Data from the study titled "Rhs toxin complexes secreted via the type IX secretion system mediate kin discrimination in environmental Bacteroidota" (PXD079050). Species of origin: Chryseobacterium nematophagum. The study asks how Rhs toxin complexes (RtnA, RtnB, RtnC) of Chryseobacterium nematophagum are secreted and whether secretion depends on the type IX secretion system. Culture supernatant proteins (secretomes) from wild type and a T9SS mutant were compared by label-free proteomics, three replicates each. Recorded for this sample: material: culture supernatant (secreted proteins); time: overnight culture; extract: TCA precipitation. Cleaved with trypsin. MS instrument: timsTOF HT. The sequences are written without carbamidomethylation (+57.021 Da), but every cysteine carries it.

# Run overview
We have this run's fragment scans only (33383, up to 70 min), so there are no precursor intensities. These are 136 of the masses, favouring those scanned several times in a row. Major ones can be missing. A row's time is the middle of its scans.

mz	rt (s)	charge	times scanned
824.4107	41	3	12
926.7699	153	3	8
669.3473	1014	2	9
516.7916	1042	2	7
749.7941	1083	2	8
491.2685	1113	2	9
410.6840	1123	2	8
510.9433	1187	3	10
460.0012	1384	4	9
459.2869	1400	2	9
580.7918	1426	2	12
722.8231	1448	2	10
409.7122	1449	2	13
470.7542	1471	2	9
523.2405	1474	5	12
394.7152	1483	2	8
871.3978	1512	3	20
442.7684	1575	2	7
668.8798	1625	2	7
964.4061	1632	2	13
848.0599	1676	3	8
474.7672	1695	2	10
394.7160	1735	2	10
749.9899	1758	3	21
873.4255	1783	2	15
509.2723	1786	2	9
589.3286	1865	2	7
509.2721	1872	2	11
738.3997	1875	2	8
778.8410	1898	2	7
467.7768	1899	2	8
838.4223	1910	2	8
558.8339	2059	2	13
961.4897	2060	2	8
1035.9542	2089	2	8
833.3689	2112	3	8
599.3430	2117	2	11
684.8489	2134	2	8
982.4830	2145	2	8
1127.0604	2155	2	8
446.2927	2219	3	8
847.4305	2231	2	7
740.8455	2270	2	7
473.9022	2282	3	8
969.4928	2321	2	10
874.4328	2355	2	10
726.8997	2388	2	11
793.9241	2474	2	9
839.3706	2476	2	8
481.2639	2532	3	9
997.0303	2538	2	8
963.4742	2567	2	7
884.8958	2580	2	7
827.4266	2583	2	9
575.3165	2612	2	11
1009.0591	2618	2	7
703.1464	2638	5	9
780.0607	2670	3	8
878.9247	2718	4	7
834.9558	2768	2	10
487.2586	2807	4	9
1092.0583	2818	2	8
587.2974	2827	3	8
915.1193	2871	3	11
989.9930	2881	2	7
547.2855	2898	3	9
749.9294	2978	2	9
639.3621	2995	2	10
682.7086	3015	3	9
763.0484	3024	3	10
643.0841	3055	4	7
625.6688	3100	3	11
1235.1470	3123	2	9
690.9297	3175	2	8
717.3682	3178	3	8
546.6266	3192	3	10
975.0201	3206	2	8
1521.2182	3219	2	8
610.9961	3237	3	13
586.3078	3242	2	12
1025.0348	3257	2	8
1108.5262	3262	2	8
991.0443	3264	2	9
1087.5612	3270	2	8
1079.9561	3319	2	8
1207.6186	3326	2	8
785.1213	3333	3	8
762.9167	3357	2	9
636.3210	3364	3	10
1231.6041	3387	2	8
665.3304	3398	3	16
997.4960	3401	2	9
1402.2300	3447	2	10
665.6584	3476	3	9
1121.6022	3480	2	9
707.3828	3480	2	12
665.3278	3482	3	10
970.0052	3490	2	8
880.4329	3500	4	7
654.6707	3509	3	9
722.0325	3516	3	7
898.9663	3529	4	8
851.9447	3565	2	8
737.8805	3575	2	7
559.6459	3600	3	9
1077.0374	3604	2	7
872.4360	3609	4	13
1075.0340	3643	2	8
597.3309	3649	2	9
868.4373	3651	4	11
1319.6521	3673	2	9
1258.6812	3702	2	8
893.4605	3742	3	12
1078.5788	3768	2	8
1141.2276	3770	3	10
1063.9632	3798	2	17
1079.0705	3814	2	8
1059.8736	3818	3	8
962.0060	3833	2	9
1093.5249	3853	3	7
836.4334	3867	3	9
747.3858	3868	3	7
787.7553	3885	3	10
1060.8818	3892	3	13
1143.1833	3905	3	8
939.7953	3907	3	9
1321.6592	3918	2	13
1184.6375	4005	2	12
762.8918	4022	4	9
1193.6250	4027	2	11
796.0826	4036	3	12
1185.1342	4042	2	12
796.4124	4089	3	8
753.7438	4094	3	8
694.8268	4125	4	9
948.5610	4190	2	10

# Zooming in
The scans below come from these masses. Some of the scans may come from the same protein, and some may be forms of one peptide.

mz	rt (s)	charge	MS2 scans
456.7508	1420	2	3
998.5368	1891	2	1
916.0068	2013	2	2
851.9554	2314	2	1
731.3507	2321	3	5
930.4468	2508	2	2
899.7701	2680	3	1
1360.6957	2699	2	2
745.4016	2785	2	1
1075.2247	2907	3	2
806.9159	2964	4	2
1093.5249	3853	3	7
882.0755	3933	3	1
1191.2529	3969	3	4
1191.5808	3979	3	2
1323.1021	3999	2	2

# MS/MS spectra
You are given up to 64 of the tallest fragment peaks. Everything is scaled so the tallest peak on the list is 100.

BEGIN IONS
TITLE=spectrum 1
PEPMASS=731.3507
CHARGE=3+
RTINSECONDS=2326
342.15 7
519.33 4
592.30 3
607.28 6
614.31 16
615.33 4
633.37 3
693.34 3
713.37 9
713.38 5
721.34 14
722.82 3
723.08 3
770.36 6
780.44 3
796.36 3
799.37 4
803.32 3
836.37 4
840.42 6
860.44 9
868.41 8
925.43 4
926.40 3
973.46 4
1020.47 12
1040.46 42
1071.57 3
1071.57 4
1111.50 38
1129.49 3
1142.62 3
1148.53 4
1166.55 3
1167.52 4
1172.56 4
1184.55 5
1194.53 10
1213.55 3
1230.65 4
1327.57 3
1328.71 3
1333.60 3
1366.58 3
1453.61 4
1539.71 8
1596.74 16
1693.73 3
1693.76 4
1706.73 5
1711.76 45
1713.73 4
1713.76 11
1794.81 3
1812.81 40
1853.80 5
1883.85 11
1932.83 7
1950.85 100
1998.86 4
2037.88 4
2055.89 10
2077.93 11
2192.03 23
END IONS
Possible peptides:
- IKPFDEGADAQCFVGSHWK - very strong, 99%
Assigned peaks: 614.31 = y5, 713.37 = y6, 860.44 = y7, 1020.47 = y8, 1148.53 = y9, 796.36 = y14^2+, 1706.73 = y15, 1853.80 = y16, 1950.85 = y17, 973.46 = b9, 1172.56 = b11, 722.82 = y13-18^2+, 1932.83 = y17-18, 2192.03 = parent

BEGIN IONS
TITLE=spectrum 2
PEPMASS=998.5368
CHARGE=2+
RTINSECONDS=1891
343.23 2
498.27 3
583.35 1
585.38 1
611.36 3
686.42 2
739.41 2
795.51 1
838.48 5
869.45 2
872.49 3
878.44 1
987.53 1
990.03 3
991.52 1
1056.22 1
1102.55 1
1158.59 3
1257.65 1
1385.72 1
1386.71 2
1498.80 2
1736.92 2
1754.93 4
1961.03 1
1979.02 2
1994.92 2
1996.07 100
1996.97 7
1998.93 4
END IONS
Possible peptides:
- LQQQIQVGNDWTNKPVK - moderate, 80%
- IQQQIQVGNDWTNKPVK - very weak, 15%
The I/L forms fit the peaks equally well.
Assigned peaks under the best match: 343.23 = y3, 585.38 = y5, 686.42 = y6, 872.49 = y7, 987.53 = y8, 1158.59 = y10, 1257.65 = y11, 1385.72 = y12, 1498.80 = y13, 1754.93 = y15, 498.27 = b4, 611.36 = b5, 739.41 = b6, 838.48 = b7, 1736.92 = y15-18, 869.45 = y15-17^2+, 991.52 = b9-18, 990.03 = parent-17^2+, 1996.07 = parent, 1386.71 = y12 isotope

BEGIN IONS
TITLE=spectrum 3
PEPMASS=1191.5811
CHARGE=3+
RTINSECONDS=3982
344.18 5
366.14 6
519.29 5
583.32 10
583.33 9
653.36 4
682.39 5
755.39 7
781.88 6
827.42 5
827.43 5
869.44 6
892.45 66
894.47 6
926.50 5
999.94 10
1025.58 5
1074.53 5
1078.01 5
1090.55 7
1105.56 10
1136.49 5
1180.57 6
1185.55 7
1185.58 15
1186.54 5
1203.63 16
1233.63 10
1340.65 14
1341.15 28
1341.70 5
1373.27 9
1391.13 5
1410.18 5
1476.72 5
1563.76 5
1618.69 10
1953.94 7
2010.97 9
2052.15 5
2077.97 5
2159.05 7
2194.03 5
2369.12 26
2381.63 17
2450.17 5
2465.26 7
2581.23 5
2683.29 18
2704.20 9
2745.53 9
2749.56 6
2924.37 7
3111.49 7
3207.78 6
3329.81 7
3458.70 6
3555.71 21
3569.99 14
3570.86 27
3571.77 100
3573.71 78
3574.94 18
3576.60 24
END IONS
Possible peptides:
- QNTVGYSLNLISQSNDQFSLEQ(deam)NVPFEGSTVR - very weak, 30%
- QNTVGYSLNLISQSNDQ(deam)FSLEQNVPFEGSTVR - very weak, 20%
These differ only in where the modification sits.
Assigned peaks under the best match: 519.29 = y5, 892.45 = y8, 1105.56 = y10, 1476.72 = y13, 1563.76 = y14, 1953.94 = y17, 1078.01 = y19^2+, 1185.55 = y21^2+, 1090.55 = b10, 1203.63 = b11, 3111.49 = b28, 2450.17 = b22-18, 1185.58 = parent-18^3+

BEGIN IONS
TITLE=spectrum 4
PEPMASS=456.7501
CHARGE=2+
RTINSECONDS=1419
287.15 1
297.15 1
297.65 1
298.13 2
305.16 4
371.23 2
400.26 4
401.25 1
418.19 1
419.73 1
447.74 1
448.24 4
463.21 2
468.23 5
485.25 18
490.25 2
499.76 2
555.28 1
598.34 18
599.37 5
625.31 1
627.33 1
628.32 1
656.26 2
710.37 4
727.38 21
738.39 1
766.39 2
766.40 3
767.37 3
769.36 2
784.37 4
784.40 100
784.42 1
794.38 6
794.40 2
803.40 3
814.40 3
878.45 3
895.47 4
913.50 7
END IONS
Possible peptides:
- KGEIYFR - very strong, 99%
Assigned peaks: 485.25 = y3, 598.34 = y4, 727.38 = y5, 784.40 = y6, 738.39 = b6, 305.16 = y2-17, 468.23 = y3-17, 766.39 = y6-18, 767.37 = y6-17, 297.15 = b3-18, 287.15 = b5-18^2+, 447.74 = parent-18^2+, 448.24 = parent-17^2+

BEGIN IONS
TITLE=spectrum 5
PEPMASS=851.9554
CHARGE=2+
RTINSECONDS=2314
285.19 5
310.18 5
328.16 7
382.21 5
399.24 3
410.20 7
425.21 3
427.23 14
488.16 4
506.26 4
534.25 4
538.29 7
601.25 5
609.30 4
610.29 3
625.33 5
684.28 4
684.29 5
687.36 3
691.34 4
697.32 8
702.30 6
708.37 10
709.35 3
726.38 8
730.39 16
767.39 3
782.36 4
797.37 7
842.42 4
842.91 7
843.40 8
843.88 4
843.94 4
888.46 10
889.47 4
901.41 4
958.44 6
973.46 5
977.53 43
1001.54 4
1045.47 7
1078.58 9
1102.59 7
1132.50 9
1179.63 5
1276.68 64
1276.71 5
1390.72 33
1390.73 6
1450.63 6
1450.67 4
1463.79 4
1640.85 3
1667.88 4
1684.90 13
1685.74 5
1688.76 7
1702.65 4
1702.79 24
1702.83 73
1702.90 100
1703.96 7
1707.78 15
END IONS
Possible peptides:
- VGGVNPTTPIQTIDYK - very strong, 99%
Assigned peaks: 310.18 = y2, 425.21 = y3, 538.29 = y4, 767.39 = y6, 977.53 = y8, 1078.58 = y9, 1179.63 = y10, 1276.68 = y11, 1390.72 = y12, 427.23 = b5, 625.33 = b7, 726.38 = b8, 687.36 = y12-17^2+, 410.20 = b5-17, 708.37 = b8-18, 709.35 = b8-17, 399.24 = a5, 1702.90 = parent, 328.16 = int. GGVN

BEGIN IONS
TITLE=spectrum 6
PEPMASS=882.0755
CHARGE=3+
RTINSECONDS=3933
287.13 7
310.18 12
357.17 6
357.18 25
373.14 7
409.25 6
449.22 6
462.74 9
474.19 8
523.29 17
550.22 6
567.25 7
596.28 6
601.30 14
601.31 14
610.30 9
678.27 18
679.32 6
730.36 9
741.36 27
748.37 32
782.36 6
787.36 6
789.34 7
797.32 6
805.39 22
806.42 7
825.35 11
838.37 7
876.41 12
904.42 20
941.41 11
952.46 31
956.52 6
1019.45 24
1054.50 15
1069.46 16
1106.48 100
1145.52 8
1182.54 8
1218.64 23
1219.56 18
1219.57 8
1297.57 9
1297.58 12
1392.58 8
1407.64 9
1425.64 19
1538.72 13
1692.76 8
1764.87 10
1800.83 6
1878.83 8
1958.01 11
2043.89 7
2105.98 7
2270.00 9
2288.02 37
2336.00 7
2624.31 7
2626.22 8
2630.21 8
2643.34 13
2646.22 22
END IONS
Possible peptides:
- QDIPFFGFTDEQISDYMSNVYK - very strong, 98%
Assigned peaks: 310.18 = y2, 409.25 = y3, 523.29 = y4, 741.36 = y6, 904.42 = y7, 1019.45 = y8, 1106.48 = y9, 1219.56 = y10, 1692.76 = y14, 2043.89 = y17, 2288.02 = y19, 357.18 = b3, 601.30 = b5, 748.37 = b6, 805.39 = b7, 952.46 = b8, 1297.57 = b11, 1425.64 = b12, 1538.72 = b13, 838.37 = y14-17^2+, 1878.83 = y16-18, 2270.00 = y19-18, 730.36 = b6-18, 787.36 = b7-18, 1407.64 = b12-18, 373.14 = int. DEQ, 449.22 = int. PFFG, 596.28 = int. PFFGF

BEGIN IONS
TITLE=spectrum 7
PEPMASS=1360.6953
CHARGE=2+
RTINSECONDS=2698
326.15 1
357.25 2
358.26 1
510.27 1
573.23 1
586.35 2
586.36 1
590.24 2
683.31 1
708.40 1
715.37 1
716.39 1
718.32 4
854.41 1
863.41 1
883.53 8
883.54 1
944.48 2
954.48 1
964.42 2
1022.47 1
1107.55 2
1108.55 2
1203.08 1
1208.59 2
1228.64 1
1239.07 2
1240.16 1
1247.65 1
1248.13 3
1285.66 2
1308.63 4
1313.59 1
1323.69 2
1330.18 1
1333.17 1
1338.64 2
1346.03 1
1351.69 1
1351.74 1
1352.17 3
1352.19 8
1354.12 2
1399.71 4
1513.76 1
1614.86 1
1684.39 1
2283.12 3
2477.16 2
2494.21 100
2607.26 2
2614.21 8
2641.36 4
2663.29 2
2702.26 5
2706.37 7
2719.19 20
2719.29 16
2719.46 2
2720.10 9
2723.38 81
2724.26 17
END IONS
Possible peptides:
- LIPNNYTGAYTLNGGGACPSLTQPIK - very strong, 99%
Assigned peaks: 357.25 = y3, 586.36 = y5, 883.53 = y8, 1228.64 = y12, 1285.66 = y13, 1399.71 = y14, 2283.12 = y22, 2494.21 = y24, 2607.26 = y25, 715.37 = b6, 944.48 = b9, 1107.55 = b10, 1208.59 = b11, 2477.16 = y24-17, 1351.69 = parent-18^2+, 1352.17 = parent-17^2+, 326.15 = int. PNN, 1108.55 = b10 isotope

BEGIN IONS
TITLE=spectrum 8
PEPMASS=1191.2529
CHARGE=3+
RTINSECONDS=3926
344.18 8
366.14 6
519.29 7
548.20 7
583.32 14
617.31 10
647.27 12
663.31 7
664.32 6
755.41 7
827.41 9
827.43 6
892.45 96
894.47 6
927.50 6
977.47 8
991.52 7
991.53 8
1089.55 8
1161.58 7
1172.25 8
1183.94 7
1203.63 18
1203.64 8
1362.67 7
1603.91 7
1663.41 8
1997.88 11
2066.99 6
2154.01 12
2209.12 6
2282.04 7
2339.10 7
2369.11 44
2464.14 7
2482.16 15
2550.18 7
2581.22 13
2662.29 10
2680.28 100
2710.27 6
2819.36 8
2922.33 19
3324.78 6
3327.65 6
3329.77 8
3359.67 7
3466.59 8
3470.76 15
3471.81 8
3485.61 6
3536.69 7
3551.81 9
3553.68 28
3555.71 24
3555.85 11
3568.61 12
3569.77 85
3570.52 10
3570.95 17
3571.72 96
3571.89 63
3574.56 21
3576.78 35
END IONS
Possible peptides:
- QNTVGYSLNLISQSNDQFSLEQNVPFEGSTVR - strong, 90%
Assigned peaks: 519.29 = y5, 892.45 = y8, 991.52 = y9, 617.31 = y11^2+, 1362.67 = y12, 2066.99 = y18, 2154.01 = y19, 2282.04 = y20, 2369.11 = y21, 2482.16 = y22, 663.31 = b6, 977.47 = b9, 1203.63 = b11, 2339.10 = b21, 2581.22 = b23, 2680.28 = b24, 2464.14 = y22-18, 2662.29 = b24-18, 3571.72 = parent

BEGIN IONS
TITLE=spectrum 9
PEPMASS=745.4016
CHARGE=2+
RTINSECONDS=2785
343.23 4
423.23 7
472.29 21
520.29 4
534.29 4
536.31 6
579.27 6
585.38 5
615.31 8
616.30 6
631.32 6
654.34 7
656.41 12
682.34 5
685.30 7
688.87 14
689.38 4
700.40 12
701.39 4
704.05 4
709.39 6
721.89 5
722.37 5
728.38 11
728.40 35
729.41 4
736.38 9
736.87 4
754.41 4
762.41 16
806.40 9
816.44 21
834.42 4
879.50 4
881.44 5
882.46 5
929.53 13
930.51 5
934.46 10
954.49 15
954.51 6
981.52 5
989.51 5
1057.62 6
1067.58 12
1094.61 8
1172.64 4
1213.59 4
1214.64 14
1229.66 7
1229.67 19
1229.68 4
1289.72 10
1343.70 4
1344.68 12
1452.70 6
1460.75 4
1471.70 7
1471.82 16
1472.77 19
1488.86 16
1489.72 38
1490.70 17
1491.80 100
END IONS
Possible peptides:
- RDELTIPEIFEK - very strong, 99%
Assigned peaks: 423.23 = y3, 536.31 = y4, 762.41 = y6, 615.31 = b5, 728.40 = b6, 954.49 = b8, 1067.58 = b9, 534.29 = b9^2+, 1214.64 = b10, 700.40 = a6

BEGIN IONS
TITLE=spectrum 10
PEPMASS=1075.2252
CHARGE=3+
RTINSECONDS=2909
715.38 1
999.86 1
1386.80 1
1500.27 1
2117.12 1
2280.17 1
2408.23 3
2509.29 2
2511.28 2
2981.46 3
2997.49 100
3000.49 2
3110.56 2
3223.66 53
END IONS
Relative to scan 7, the neutral mass is about 503.28 Da heavier. The peaks in common include scan 7's b6. Moved by the same mass: that scan's y8 to 1386.80 (y12 here), y24 to 2997.49 (y28 here), y25 to 3110.56 (y29 here).
Possible peptides:
- LIPNNYTGAYTLNGGGACPSLTQPIKFEVK - weak, 60%
Assigned peaks: 1386.80 = y12, 2117.12 = y20, 2280.17 = y21, 2408.23 = y23, 2509.29 = y24, 2997.49 = y28, 3110.56 = y29, 715.38 = b6, 3223.66 = parent

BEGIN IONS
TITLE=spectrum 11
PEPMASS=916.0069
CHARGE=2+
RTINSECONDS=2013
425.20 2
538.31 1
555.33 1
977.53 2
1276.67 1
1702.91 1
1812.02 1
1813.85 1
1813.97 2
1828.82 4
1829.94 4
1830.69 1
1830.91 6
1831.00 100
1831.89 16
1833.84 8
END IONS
Against scan 5, the neutral mass is about 128.10 Da heavier. Shared peaks include scan 5's y3, y8 and y11. Shifted by that mass: that scan's b5 to 555.33 (b6 here).
Possible peptides:
- KVGGVNPTTPIQTIDYK - strong, 90%
Assigned peaks: 425.20 = y3, 977.53 = y8, 1276.67 = y11, 1702.91 = y16, 555.33 = b6, 538.31 = b6-17, 1831.00 = parent

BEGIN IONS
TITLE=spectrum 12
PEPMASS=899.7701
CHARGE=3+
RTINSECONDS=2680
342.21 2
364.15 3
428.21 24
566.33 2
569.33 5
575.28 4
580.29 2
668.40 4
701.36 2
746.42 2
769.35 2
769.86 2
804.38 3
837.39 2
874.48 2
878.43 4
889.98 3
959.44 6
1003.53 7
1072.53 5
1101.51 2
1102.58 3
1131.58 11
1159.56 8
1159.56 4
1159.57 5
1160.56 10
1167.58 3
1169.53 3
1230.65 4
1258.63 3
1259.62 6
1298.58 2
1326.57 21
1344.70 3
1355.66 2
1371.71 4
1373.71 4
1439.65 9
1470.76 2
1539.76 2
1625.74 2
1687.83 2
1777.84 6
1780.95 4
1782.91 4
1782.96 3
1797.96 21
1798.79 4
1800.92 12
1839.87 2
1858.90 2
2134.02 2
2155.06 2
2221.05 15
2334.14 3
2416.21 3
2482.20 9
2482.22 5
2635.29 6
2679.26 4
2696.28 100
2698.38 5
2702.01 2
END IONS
Possible peptides:
- SEFLSM(ox)KGDWEIVSIDYDKQYK - strong, 90%
Assigned peaks: 566.33 = y4, 959.44 = y7, 1072.53 = y8, 1159.56 = y9, 580.29 = y9^2+, 1258.63 = y10, 1371.71 = y11, 1858.90 = y15, 2134.02 = y17, 2221.05 = y18, 2334.14 = y19, 1167.58 = y19^2+, 364.15 = b3, 1326.57 = b11, 1439.65 = b12, 769.86 = b13^2+, 1625.74 = b14, 804.38 = b14-18^2+, 1298.58 = a11, 878.43 = parent-64^3+
Probably co-isolated: LVELNVQEQCINVIK, charge 2, m/z 899.99; its peaks: 569.33 = b5, 668.40 = b6, 746.42 = y6, 874.48 = y7, 1003.53 = y8, 1131.58 = y9, 1230.65 = y10, 1344.70 = y11

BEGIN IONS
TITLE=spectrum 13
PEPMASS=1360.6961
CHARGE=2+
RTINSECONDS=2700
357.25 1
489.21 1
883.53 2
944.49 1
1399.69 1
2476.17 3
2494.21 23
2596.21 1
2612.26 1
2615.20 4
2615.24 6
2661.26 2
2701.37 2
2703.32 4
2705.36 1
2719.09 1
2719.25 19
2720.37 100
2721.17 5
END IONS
Same precursor as scan 7 and at about the same time. Recurring here: scan 7's b9, y3, y8, y14 and y24.
Possible peptides:
- LIPNNYTGAYTLNGGGACPSLTQPIK - weak, 60%
Assigned peaks: 357.25 = y3, 883.53 = y8, 1399.69 = y14, 2494.21 = y24, 944.49 = b9, 2476.17 = y24-18, 2720.37 = parent

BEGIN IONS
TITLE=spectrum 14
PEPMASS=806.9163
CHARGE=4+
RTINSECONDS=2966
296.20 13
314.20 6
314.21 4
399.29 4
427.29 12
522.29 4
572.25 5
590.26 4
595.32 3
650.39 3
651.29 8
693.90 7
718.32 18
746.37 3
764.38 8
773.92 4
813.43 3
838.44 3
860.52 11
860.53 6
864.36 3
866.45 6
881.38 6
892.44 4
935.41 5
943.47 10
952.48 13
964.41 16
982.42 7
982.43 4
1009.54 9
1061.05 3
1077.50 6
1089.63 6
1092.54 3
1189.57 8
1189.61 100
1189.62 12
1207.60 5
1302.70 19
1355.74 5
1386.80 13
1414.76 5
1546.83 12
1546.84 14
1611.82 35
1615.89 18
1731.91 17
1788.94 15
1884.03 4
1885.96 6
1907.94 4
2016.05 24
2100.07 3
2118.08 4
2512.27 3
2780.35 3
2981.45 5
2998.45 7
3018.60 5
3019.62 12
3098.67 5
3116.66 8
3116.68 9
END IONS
Possible peptides:
- LIPNNYTGAYTLN(deam)GGGACPSLTQPIKFEVK - strong, 85%
Assigned peaks: 522.29 = y4, 650.39 = y5, 860.53 = y7, 1089.63 = y9, 1386.80 = y12, 693.90 = y12^2+, 1546.83 = y13, 773.92 = y13^2+, 1731.91 = y16, 866.45 = y16^2+, 1788.94 = y17, 952.48 = y18^2+, 2118.08 = y20, 2998.45 = y28, 1885.96 = y18-18, 943.47 = y18-18^2+, 2100.07 = y20-18, 2981.45 = y28-17, 590.26 = int. PNNYT

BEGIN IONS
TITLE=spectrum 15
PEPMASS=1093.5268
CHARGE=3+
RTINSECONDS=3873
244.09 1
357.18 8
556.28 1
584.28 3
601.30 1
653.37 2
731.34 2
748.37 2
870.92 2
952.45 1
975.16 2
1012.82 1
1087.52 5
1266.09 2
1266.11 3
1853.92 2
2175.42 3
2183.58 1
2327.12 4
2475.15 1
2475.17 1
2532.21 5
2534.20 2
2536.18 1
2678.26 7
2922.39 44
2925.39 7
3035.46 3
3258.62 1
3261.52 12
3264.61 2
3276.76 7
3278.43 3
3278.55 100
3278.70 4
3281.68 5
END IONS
Compared with scan 6, the neutral mass is about 634.35 Da heavier. Recurring here: that scan's b3, b5, b6 and b8. Shifted by that mass: scan 6's y10 to 1853.92 (y16 here), y14 to 2327.12 (y20 here), y17 to 2678.26 (y23 here), y19 to 2922.39 (y25 here).
Possible peptides:
- QDIPFFGFTDEQISDYMSNVYKNPPLRG - strong, 90%
Assigned peaks: 653.37 = y6, 870.92 = y15^2+, 1853.92 = y16, 2327.12 = y20, 1266.09 = y22^2+, 2678.26 = y23, 2922.39 = y25, 3035.46 = y26, 244.09 = b2, 357.18 = b3, 601.30 = b5, 748.37 = b6, 952.45 = b8, 584.28 = b5-17, 731.34 = b6-17, 1087.52 = parent-18^3+, 3278.55 = parent

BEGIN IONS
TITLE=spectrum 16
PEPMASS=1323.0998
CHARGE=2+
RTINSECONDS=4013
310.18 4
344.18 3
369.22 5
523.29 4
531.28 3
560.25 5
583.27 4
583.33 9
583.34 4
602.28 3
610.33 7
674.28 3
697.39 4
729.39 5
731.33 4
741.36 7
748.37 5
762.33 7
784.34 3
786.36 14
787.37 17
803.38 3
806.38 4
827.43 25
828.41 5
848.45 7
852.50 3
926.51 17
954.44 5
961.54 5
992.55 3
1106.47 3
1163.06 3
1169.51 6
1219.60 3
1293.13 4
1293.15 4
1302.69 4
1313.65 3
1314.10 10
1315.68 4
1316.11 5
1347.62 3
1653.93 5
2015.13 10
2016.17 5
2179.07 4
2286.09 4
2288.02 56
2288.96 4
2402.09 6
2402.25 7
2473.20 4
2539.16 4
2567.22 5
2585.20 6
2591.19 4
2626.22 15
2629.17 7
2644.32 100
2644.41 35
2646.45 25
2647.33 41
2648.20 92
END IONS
Possible peptides:
- Q(deam)DIPFFGFTDEQISDYMSNVYK - weak, 40%
- QDIPFFGFTDEQISDYMSNVYK selected as M+1 - very weak, 35%
The extra dalton could be deamidation or an isotope peak.
Assigned peaks under the best match: 310.18 = y2, 523.29 = y4, 610.33 = y5, 741.36 = y6, 1106.47 = y9, 1347.62 = y11, 2288.02 = y19, 602.28 = b5, 806.38 = b7, 1169.51 = b10, 1314.10 = parent-18^2+

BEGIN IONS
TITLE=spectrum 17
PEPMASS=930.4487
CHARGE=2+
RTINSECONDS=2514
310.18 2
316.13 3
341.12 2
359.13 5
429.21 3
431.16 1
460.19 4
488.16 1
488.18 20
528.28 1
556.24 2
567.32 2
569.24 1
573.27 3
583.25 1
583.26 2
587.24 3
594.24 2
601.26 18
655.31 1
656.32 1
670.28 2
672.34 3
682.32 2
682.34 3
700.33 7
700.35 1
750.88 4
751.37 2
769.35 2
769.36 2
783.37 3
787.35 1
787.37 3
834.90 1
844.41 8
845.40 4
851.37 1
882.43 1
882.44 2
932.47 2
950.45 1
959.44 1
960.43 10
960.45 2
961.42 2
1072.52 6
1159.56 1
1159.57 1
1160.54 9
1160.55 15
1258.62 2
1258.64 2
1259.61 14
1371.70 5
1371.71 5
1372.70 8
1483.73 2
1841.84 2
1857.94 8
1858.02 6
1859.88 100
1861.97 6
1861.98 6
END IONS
Possible peptides:
- GDWEIVSIDYDKQ(deam)YK - strong, 95%
Assigned peaks: 310.18 = y2, 567.32 = y4, 682.34 = y5, 845.40 = y6, 960.43 = y7, 1160.54 = y9, 1259.61 = y10, 1372.70 = y11, 751.37 = y12^2+, 844.41 = y13^2+, 359.13 = b3, 488.18 = b4, 601.26 = b5, 700.33 = b6, 787.37 = b7, 1483.73 = y12-18, 341.12 = b3-18, 583.26 = b5-18, 682.32 = b6-18, 769.35 = b7-18, 882.43 = b8-18, 460.19 = a4, 672.34 = a6, 1859.88 = parent, 429.21 = int. WEI, 431.16 = int. DWE

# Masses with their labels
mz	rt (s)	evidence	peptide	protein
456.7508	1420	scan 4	KGEIYFR	aroK
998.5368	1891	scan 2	LQQQIQVGNDWTNKPVK (I or L uncertain)	RHS repeat-associated core domain-containing protein (A0A3M7L9P9)
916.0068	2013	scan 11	KVGGVNPTTPIQTIDYK	RHS repeat-associated core domain-containing protein (A0A3M7L9P9)
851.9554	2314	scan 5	VGGVNPTTPIQTIDYK	RHS repeat-associated core domain-containing protein (A0A3M7L9P9)
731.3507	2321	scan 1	IKPFDEGADAQCFVGSHWK	Uncharacterized protein (A0A3M7L867)
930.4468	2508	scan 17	GDWEIVSIDYDKQ(deam)YK	Uncharacterized protein (A0A3M7L867)
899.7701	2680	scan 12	SEFLSM(ox)KGDWEIVSIDYDKQYK	Uncharacterized protein (A0A3M7L867)
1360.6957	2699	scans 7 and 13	LIPNNYTGAYTLNGGGACPSLTQPIK	Uncharacterized protein (A0A3M7L867)
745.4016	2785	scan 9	RDELTIPEIFEK	aroK
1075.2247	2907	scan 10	LIPNNYTGAYTLNGGGACPSLTQPIKFEVK (uncertain)	Uncharacterized protein (A0A3M7L867), if the peptide is right
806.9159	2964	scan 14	LIPNNYTGAYTLN(deam)GGGACPSLTQPIKFEVK	Uncharacterized protein (A0A3M7L867)
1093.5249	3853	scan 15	QDIPFFGFTDEQISDYMSNVYKNPPLRG	Bacteriocin (A0A3M7LAB0)
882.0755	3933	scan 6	QDIPFFGFTDEQISDYMSNVYK	Bacteriocin (A0A3M7LAB0)
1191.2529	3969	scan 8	QNTVGYSLNLISQSNDQFSLEQNVPFEGSTVR	Uncharacterized protein (A0A3M7L867)
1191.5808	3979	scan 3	QNTVGYSLNLISQSNDQFSLEQ(deam)NVPFEGSTVR (only a guess)	Uncharacterized protein (A0A3M7L867), if the peptide is right
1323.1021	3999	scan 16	Q(deam)DIPFFGFTDEQISDYMSNVYK (only a guess)	Bacteriocin (A0A3M7LAB0), if the peptide is right

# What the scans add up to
- Scans 1, 7, 8, 12, 14 and 17: 6 peptides of Uncharacterized protein (D1632_14600, A0A3M7L867). These scans cover residues 33-103 and 121-152 of its 163 residues. Scans 3, 10 and 13 may belong here too.
- Scans 2, 5 and 11: 3 peptides of RHS repeat-associated core domain-containing protein (D1632_15395, A0A3M7L9P9). These scans cover residues 135-151 and 526-542 of its 1097 residues.
- Scans 4 and 9: 2 peptides of Shikimate kinase (aroK, A0A3M7LBW0). These scans cover residues 38-56 of its 169 residues.
- Scans 6 and 15: 2 peptides of Bacteriocin (D1632_08650, A0A3M7LAB0). These scans cover residues 48-75 of its 75 residues. Scan 16 may belong here too.